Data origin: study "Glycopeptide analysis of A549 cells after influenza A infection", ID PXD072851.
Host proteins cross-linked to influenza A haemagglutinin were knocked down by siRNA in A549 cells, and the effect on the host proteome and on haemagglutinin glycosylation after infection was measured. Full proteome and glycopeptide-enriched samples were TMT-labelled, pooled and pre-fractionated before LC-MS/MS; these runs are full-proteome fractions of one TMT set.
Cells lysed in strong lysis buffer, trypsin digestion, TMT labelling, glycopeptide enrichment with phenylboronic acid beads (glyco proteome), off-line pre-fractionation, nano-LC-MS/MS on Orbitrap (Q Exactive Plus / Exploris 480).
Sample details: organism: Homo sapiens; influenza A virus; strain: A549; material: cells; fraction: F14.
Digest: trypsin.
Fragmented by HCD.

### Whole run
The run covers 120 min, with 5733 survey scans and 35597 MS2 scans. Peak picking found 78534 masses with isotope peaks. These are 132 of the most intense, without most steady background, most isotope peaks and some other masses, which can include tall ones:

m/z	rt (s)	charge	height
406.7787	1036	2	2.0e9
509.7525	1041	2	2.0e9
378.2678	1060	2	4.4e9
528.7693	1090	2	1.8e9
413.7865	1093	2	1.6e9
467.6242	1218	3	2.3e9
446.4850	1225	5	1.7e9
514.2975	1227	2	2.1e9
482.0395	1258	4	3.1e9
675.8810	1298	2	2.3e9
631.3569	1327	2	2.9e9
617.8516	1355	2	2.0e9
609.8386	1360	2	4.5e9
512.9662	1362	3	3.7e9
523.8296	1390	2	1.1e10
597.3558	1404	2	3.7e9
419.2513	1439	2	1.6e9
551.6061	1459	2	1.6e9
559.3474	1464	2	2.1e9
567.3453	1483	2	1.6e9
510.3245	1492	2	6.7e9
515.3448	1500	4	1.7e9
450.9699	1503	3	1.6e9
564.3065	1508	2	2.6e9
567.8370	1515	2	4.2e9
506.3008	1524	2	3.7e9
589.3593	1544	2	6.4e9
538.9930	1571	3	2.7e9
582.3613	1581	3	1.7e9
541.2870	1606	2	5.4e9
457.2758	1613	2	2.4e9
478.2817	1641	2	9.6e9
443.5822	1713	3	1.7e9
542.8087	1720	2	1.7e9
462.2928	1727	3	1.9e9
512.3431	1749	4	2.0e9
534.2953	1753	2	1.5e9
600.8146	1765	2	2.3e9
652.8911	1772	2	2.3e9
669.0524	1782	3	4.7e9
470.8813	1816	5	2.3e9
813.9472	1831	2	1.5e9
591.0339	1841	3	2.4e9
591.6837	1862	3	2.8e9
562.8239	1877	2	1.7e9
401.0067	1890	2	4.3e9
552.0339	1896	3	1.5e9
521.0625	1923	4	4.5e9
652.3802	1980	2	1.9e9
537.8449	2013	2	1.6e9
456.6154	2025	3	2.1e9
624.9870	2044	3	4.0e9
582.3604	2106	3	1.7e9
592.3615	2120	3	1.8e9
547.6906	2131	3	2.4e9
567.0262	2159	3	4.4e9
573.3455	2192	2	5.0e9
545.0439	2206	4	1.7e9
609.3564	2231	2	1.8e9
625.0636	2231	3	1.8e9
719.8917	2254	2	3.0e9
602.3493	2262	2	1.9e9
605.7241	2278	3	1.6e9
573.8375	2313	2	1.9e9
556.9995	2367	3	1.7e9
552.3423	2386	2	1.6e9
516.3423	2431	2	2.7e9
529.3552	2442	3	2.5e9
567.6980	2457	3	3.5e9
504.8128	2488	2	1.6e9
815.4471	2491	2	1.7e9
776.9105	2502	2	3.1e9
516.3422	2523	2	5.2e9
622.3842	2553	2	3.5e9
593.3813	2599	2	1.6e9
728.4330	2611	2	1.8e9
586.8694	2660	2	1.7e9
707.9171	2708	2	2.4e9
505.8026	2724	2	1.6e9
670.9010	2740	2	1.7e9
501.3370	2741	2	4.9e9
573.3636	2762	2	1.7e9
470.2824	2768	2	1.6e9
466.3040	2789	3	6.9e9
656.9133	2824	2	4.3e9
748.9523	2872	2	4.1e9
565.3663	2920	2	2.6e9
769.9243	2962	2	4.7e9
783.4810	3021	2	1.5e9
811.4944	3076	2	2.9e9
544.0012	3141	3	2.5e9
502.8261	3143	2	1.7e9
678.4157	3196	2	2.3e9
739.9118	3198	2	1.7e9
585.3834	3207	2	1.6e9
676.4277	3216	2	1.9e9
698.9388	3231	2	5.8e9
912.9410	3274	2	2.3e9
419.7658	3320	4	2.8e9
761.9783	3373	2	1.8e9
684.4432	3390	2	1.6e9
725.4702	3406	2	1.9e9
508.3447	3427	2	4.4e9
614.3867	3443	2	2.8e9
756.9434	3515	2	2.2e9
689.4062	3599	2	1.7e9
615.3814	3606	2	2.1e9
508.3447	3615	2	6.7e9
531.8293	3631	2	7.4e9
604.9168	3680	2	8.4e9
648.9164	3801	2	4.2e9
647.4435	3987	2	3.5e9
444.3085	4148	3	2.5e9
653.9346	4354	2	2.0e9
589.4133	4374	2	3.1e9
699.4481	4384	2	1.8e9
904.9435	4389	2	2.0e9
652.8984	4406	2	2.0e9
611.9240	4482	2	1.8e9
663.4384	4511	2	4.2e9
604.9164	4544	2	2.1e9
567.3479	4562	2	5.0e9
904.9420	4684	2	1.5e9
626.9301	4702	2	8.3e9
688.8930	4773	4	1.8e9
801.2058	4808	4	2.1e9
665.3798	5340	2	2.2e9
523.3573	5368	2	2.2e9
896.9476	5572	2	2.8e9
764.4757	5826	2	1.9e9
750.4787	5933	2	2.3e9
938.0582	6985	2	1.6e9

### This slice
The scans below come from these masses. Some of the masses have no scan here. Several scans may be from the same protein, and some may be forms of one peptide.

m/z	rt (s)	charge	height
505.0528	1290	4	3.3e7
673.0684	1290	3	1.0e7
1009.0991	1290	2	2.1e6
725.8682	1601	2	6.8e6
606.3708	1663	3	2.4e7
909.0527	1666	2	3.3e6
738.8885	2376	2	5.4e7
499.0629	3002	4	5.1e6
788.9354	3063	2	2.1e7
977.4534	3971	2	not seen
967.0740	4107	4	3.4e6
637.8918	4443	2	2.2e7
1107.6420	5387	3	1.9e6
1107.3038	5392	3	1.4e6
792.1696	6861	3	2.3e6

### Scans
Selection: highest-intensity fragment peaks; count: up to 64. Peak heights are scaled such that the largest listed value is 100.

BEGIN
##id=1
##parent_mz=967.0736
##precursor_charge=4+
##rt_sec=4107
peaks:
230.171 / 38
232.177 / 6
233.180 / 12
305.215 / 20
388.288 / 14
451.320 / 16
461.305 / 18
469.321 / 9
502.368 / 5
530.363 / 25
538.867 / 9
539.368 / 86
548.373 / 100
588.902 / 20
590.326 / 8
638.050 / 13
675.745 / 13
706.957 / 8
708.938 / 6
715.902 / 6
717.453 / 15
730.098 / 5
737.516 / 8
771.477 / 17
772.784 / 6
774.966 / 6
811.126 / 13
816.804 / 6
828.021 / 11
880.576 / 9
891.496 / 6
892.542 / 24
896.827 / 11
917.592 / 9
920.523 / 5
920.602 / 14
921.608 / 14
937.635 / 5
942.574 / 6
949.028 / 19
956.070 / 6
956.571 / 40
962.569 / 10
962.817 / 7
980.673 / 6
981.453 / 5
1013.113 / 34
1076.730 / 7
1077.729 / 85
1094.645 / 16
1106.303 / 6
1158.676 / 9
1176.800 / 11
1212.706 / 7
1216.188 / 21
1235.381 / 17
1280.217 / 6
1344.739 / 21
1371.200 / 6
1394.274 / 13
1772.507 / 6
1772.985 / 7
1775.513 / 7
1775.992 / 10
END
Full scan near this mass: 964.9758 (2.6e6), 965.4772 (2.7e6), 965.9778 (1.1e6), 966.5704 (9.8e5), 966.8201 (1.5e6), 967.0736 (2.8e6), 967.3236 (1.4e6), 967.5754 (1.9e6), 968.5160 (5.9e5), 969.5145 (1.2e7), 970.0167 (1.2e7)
Ions assigned:
ion	m/z
intact tag	305.215
y1	451.320
y2-H2O	530.363
y4++	539.368
y2	548.373
y5++	588.902
b8+++	638.050
b9+++	675.745
b4++	706.957
y7-NH3++	708.938
y7++	717.453
b10+++	730.098
b1	737.516
b5++	771.477
b11+++	772.784
y8++	774.966
b12+++	811.126
b6++	828.021
b7++	892.542
b14+++	896.827
y10++	920.523
b8++	956.571
precursor-NH3++++	962.569
precursor-NH3++++ isotope	962.817
y3	980.673
b9++	1013.113
y4	1077.729
b10++	1094.645
b17+++	1106.303
b11++	1158.676
y5	1176.800
b12++	1216.188
b13++	1280.217
b14++	1344.739
b15++	1394.274
Peptide call: [+304.2071]-K[+304.2071]K[+304.2071]NEELEQLYQDQEVPK[+304.2071]PK[+304.2071] picked at isotope +1
Conf.: almost certain

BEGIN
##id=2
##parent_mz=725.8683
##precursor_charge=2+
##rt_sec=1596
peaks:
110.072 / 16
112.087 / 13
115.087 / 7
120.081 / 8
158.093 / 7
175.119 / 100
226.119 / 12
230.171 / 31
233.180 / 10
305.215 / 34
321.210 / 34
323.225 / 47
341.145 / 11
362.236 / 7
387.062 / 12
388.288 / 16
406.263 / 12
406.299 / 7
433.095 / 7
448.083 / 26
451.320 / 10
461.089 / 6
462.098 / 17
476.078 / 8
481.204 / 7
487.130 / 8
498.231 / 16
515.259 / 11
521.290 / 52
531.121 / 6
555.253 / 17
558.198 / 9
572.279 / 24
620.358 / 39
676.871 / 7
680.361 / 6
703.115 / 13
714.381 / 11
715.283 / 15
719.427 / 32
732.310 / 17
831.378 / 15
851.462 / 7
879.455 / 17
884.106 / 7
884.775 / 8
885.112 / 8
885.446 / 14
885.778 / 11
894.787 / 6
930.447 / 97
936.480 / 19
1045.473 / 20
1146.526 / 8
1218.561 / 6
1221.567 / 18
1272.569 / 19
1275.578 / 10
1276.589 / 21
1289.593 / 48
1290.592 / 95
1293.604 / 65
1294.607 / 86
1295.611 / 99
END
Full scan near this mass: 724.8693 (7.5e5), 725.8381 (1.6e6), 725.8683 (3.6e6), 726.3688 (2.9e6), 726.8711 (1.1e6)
Ions assigned:
ion	m/z
Imm-R-NH3	112.087
y1-NH3	158.093
y1	175.119
intact tag	305.215
PQD internal	341.145
b1	406.263
y4-NH3	498.231
y4	515.259
b2	521.290
y5-NH3	555.253
y5	572.279
b3	620.358
y6-NH3	715.283
b4	719.427
y6	732.310
y7	831.378
a5	851.462
b5	879.455
y8	930.447
b6	936.480
y9	1045.473
Peptide call: [+304.2071]-TDVVC[+57.0215]GPQDR
Conf.: almost certain

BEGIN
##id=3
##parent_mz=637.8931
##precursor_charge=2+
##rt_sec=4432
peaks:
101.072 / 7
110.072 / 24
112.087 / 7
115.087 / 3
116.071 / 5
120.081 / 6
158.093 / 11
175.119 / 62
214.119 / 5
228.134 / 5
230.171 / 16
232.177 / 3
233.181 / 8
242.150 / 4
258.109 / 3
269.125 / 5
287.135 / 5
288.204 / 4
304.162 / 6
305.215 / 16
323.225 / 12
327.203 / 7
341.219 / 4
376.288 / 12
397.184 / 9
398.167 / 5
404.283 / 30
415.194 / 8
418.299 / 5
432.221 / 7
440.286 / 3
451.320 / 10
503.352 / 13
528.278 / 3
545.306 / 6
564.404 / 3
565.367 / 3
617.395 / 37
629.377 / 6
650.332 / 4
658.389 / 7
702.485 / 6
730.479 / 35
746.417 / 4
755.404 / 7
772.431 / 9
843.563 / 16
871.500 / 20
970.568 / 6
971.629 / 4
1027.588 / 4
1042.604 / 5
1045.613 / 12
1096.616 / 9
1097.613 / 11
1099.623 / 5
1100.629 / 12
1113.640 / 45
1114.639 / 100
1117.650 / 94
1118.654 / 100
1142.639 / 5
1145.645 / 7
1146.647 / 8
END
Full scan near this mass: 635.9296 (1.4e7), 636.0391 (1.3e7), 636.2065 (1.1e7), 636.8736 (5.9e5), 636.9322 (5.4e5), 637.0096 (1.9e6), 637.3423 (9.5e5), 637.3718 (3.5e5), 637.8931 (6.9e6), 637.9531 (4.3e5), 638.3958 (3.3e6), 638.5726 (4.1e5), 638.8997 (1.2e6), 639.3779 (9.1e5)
Ions assigned:
ion	m/z
Imm-Q	101.072
Imm-R-NH3	112.087
y1-NH3	158.093
y1	175.119
y2-NH3	287.135
y2	304.162
intact tag	305.215
VNL internal	327.203
NLL internal	341.219
a1	376.288
b1	404.283
y3-NH3	415.194
y3	432.221
VNLL internal	440.286
b2	503.352
y4-NH3	528.278
y4	545.306
b3	617.395
precursor-NH3++	629.377
y5	658.389
a4	702.485
b4	730.479
y6-NH3	755.404
y6	772.431
b5	843.563
y7	871.500
b6	971.629
Peptide call: [+304.2071]-VVNLLQER
Conf.: almost certain

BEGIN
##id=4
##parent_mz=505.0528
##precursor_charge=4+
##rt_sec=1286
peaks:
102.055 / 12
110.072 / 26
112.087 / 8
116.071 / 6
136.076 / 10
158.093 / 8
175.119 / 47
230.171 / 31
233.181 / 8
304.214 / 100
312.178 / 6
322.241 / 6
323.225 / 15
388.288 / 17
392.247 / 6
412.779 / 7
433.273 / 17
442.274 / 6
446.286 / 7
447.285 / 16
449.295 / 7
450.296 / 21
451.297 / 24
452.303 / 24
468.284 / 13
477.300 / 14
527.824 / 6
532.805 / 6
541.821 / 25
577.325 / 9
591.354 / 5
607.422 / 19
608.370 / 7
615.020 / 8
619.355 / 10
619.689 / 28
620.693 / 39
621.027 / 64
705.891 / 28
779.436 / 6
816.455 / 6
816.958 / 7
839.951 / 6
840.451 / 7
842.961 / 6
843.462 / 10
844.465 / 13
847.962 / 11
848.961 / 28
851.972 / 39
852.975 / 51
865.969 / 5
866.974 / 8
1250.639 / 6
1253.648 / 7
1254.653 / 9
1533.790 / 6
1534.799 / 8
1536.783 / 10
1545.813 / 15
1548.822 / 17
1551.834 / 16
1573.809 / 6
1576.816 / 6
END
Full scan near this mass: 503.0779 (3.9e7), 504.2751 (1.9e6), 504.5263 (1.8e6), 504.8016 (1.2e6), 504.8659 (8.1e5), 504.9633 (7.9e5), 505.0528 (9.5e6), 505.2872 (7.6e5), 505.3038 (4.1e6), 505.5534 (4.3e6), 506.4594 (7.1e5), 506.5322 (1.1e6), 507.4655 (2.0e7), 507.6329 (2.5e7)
Ions assigned:
ion	m/z
Imm-E	102.055
Imm-R-NH3	112.087
y1-NH3	158.093
y1	175.119
y2++	304.214
b1	392.247
b2++	412.779
y5++	468.284
b3++	477.300
y6++	532.805
b4++	541.821
b5++	591.354
y2	607.422
b7++	705.891
Peptide call: [+304.2071]-SK[+304.2071]EEVNDK[+304.2071]R
Conf.: almost certain

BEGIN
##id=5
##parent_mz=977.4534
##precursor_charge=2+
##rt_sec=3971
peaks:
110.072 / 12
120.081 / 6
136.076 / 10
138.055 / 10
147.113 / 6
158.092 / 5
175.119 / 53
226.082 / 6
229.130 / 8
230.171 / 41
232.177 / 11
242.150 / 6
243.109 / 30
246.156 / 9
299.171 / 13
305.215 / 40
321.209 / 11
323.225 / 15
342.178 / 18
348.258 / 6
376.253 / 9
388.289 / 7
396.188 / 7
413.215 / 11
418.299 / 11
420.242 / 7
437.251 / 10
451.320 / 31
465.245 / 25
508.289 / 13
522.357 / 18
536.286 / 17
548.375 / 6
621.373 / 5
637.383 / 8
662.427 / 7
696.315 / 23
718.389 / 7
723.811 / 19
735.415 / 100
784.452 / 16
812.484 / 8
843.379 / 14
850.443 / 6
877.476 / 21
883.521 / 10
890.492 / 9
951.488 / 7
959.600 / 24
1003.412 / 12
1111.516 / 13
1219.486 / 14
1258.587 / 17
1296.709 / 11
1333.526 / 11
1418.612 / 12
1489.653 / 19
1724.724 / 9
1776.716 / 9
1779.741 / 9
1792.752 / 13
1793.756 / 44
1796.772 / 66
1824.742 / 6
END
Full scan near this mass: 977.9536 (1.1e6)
Ions assigned:
ion	m/z
Imm-F	120.081
Imm-Y	136.076
y1-NH3	158.092
y1	175.119
y2-NH3	229.130
y2	246.156
intact tag	305.215
a1	437.251
b1	465.245
y4	508.289
b2	536.286
y5	621.373
b3	696.315
y6-NH3	718.389
y6	735.415
b4	843.379
y7	850.443
y8	951.488
b5	1003.412
y9	1111.516
b7	1219.486
y10	1258.587
b8	1333.526
y11	1418.612
y12	1489.653
Peptide call: [+304.2071]-C[+57.0215]AC[+57.0215]FC[+57.0215]TDNLYVAR
Conf.: almost certain

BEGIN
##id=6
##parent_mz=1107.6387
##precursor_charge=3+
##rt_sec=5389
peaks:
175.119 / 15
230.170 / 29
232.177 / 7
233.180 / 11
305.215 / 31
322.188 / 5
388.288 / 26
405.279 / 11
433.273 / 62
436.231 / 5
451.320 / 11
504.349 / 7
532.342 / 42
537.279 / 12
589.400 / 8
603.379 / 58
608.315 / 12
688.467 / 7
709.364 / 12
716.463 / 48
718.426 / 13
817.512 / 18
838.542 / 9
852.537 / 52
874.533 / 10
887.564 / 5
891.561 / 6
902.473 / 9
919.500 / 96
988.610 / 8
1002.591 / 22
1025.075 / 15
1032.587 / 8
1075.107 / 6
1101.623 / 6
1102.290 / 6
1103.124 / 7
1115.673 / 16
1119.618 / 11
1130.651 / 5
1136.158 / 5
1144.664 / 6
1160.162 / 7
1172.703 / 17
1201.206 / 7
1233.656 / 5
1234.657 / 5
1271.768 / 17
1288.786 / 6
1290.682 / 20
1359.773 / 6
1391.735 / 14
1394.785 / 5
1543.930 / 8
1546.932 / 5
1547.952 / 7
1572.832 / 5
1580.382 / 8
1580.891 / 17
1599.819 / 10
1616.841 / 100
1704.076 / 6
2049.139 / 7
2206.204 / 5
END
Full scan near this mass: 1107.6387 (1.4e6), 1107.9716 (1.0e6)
Ions assigned:
ion	m/z
y1	175.119
intact tag	305.215
y2	322.188
a1	405.279
b1	433.273
y3	436.231
a2	504.349
b2	532.342
y4	537.279
GVK[+304.2071] internal	589.400
b3	603.379
y5	608.315
a4	688.467
y6	709.364
b4	716.463
b5	817.512
b11++	852.537
b6	874.533
y8-NH3	902.473
y8	919.500
b7	1002.591
y16++	1025.075
y9	1032.587
precursor-NH3+++	1101.623
y18++	1103.124
b8	1115.673
y10	1119.618
b17-NH3++	1136.158
b17++	1144.664
b9	1172.703
b18++	1201.206
y11	1233.656
y11 isotope	1234.657
b10	1271.768
y12	1290.682
y13	1391.735
y24++	1394.785
y15-NH3	1599.819
y15	1616.841
b11	1704.076
y16	2049.139
Peptide call: [+304.2071]-QVAITGQLGVK[+304.2071]PQTGNSIPLTATNFR picked at isotope +1
Conf.: almost certain

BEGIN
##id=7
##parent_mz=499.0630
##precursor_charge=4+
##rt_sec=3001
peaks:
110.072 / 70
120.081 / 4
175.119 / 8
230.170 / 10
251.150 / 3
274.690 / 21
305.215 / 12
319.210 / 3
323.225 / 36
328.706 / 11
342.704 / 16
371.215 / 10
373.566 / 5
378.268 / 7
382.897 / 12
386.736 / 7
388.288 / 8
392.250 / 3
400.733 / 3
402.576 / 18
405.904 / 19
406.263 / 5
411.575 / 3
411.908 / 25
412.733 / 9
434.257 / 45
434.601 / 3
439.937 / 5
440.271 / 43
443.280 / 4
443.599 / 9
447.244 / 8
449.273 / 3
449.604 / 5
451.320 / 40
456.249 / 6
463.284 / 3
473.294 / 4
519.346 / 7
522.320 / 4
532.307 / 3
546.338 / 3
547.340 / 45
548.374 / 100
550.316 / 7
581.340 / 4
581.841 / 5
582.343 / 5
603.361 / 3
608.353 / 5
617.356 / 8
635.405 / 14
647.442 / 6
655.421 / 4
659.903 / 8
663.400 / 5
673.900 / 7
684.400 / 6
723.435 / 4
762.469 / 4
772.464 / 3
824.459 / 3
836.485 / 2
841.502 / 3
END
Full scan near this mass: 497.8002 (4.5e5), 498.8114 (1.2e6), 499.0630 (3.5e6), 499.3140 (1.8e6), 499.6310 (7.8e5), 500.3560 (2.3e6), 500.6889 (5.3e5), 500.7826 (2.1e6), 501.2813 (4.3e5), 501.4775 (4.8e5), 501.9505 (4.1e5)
Ions assigned: none
Peptide call: none found

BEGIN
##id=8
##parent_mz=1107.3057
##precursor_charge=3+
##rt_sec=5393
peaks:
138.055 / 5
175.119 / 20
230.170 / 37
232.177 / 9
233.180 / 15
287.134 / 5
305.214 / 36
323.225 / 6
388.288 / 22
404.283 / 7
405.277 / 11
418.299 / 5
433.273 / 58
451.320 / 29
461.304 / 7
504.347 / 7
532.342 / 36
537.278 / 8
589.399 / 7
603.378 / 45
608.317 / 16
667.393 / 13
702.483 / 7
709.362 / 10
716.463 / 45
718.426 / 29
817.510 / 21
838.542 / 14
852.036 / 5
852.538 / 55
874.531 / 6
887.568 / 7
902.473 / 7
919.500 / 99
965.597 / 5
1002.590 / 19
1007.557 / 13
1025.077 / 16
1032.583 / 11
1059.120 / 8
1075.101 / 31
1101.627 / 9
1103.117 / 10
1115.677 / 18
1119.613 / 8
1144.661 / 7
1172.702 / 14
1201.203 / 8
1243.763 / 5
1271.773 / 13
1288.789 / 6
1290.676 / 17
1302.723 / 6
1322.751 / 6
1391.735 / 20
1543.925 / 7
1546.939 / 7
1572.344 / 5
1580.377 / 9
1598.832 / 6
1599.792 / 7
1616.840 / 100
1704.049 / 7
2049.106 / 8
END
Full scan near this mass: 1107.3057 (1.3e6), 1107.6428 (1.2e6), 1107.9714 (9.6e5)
Ions assigned:
ion	m/z
y1	175.119
TGQ internal	287.134
intact tag	305.214
a1	405.277
b1	433.273
a2	504.347
b2	532.342
y4	537.278
GVK[+304.2071] internal	589.399
b3	603.378
y5	608.317
LGVK[+304.2071] internal	702.483
y6	709.362
b4	716.463
b5	817.510
b11++	852.538
b6	874.531
y8-NH3	902.473
y8	919.500
b7	1002.590
y16++	1025.077
y9	1032.583
precursor-NH3+++	1101.627
y18++	1103.117
b8	1115.677
y10	1119.613
b17++	1144.661
b9	1172.702
b18++	1201.203
a10	1243.763
b10	1271.773
y12	1290.676
y22++	1302.723
y13	1391.735
y15-H2O	1598.832
y15	1616.840
b11	1704.049
Peptide call: [+304.2071]-QVAITGQLGVK[+304.2071]PQTGNSIPLTATNFR
Conf.: almost certain

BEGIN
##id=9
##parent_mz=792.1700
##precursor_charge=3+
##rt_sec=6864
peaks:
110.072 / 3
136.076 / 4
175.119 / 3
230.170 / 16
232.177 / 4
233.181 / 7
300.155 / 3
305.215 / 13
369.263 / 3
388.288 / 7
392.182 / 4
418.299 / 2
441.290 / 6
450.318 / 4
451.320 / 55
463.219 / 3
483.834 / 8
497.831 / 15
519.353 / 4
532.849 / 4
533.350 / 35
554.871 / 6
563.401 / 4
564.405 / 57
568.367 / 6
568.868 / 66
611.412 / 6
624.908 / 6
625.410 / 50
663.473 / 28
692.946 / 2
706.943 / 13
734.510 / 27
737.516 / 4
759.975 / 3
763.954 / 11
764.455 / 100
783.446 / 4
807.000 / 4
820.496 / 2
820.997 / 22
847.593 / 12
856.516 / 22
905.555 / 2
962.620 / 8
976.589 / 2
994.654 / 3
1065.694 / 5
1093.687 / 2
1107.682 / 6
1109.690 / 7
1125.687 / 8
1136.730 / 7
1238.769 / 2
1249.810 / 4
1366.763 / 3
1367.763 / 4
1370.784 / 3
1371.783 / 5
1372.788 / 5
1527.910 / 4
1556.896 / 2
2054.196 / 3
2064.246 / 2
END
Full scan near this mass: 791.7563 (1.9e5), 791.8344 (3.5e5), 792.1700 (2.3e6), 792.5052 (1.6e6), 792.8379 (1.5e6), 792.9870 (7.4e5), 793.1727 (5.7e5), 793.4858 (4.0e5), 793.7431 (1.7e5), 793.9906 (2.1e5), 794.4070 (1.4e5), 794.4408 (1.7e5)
Ions assigned:
ion	m/z
Imm-Y	136.076
DLA internal	300.155
intact tag	305.215
b1++	369.263
LYD internal	392.182
b3++	441.290
y1	451.320
ALYD internal	463.219
b4++	497.831
b5++	533.350
y2	564.405
b6++	568.868
b7++	625.410
y3	663.473
b8++	706.943
y4	734.510
b1	737.516
b9++	764.455
b10++	820.997
y5	847.593
b11++	856.516
y6	962.620
b4	994.654
b5	1065.694
y7-H2O	1107.682
y7	1125.687
b6	1136.730
y8	1238.769
b7	1249.810
b9	1527.910
Peptide call: [+304.2071]-K[+304.2071]GSLAALYDLAVLK[+304.2071]
Conf.: almost certain

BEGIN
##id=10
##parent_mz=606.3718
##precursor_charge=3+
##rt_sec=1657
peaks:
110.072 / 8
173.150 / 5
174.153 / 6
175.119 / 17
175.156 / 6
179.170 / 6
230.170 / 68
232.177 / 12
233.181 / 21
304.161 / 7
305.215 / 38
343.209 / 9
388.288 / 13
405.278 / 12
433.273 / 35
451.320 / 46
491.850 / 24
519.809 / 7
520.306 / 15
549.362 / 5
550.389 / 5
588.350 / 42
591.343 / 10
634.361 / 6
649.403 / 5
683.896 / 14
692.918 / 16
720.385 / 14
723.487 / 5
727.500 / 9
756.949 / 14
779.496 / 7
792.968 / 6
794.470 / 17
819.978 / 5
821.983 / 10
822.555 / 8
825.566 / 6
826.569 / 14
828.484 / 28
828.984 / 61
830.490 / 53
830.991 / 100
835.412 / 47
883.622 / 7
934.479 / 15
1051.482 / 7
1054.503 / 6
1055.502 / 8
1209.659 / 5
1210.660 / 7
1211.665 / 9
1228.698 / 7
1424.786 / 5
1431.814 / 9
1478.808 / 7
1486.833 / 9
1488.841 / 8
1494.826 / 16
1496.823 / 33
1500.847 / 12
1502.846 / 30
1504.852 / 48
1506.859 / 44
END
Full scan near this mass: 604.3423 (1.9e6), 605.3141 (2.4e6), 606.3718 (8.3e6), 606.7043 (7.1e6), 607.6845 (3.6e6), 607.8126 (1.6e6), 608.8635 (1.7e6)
Ions assigned:
ion	m/z
intact tag	305.215
a1	405.278
b1	433.273
y1	451.320
y3++	491.850
b2	520.306
y4++	549.362
b3	591.343
y6++	649.403
b7++	683.896
y7++	692.918
b4	720.385
b5	835.412
y2	883.622
b6	934.479
Peptide call: [+304.2071]-QSAEDVK[+304.2071]K[+304.2071]
Conf.: almost certain

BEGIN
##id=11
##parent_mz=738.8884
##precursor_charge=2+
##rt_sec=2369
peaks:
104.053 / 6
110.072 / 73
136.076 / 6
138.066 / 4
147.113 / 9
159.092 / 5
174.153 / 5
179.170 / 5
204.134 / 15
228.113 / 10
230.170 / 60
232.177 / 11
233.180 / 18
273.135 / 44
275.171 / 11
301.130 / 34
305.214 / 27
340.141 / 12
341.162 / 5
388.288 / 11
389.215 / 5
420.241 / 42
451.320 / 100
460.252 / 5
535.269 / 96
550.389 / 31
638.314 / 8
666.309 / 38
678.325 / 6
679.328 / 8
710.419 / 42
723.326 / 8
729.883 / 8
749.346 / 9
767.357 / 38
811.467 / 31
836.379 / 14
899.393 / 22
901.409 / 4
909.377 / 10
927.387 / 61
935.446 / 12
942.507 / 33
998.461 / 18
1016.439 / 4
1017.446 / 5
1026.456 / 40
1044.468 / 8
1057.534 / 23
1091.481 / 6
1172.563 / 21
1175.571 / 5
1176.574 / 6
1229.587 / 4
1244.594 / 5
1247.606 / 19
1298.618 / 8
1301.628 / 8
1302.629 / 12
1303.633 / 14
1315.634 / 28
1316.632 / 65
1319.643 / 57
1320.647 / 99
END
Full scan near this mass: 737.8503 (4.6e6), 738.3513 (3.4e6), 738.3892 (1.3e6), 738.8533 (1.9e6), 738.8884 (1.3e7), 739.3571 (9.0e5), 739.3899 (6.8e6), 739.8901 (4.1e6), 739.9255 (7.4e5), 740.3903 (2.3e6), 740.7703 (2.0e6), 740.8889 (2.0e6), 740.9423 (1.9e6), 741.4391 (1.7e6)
Ions assigned:
ion	m/z
Imm-M	104.053
intact tag	305.214
b1	420.241
y1	451.320
b2	535.269
y2	550.389
a3	638.314
b3	666.309
y3	710.419
precursor-H2O++	729.883
b4-H2O	749.346
b4	767.357
y4	811.467
a5	899.393
b5-H2O	909.377
b5	927.387
y5	942.507
a6	998.461
b6	1026.456
y6	1057.534
Peptide call: [+304.2071]-DDMTC[+57.0215]VK[+304.2071]
Conf.: almost certain

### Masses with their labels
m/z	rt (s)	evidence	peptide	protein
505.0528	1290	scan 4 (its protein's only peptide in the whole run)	[+304.2071]-SK[+304.2071]EEVNDK[+304.2071]R	BMI1 (rests on one peptide)
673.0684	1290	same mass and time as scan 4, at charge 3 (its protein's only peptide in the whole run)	[+304.2071]-SK[+304.2071]EEVNDK[+304.2071]R	BMI1 (rests on one peptide)
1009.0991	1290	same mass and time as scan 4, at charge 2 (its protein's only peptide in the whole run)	[+304.2071]-SK[+304.2071]EEVNDK[+304.2071]R	BMI1 (rests on one peptide)
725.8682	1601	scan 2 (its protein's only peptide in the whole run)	[+304.2071]-TDVVC[+57.0215]GPQDR	CD40 (rests on one peptide)
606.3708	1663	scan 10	[+304.2071]-QSAEDVK[+304.2071]K[+304.2071]	LAMB1
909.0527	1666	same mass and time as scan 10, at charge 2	[+304.2071]-QSAEDVK[+304.2071]K[+304.2071]	LAMB1
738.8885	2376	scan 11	[+304.2071]-DDMTC[+57.0215]VK[+304.2071]	ALDH9A1
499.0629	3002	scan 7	not assigned	-
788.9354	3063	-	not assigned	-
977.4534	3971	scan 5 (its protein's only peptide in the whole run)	[+304.2071]-C[+57.0215]AC[+57.0215]FC[+57.0215]TDNLYVAR	OGFOD2 (rests on one peptide)
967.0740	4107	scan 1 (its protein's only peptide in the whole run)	[+304.2071]-K[+304.2071]K[+304.2071]NEELEQLYQDQEVPK[+304.2071]PK[+304.2071] picked at isotope +1	PNPO (rests on one peptide)
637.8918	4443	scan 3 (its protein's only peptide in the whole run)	[+304.2071]-VVNLLQER	SEC24A (rests on one peptide)
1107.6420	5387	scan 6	[+304.2071]-QVAITGQLGVK[+304.2071]PQTGNSIPLTATNFR picked at isotope +1	NFRKB
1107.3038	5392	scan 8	[+304.2071]-QVAITGQLGVK[+304.2071]PQTGNSIPLTATNFR	NFRKB
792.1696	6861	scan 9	[+304.2071]-K[+304.2071]GSLAALYDLAVLK[+304.2071]	NFRKB

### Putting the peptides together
- Scans 6, 8 and 9: 2 peptides of Nuclear factor related to kappa-B-binding protein (NFRKB, Q6P4R8). These scans cover residues 296-309 and 921-946 of its 1299 residues.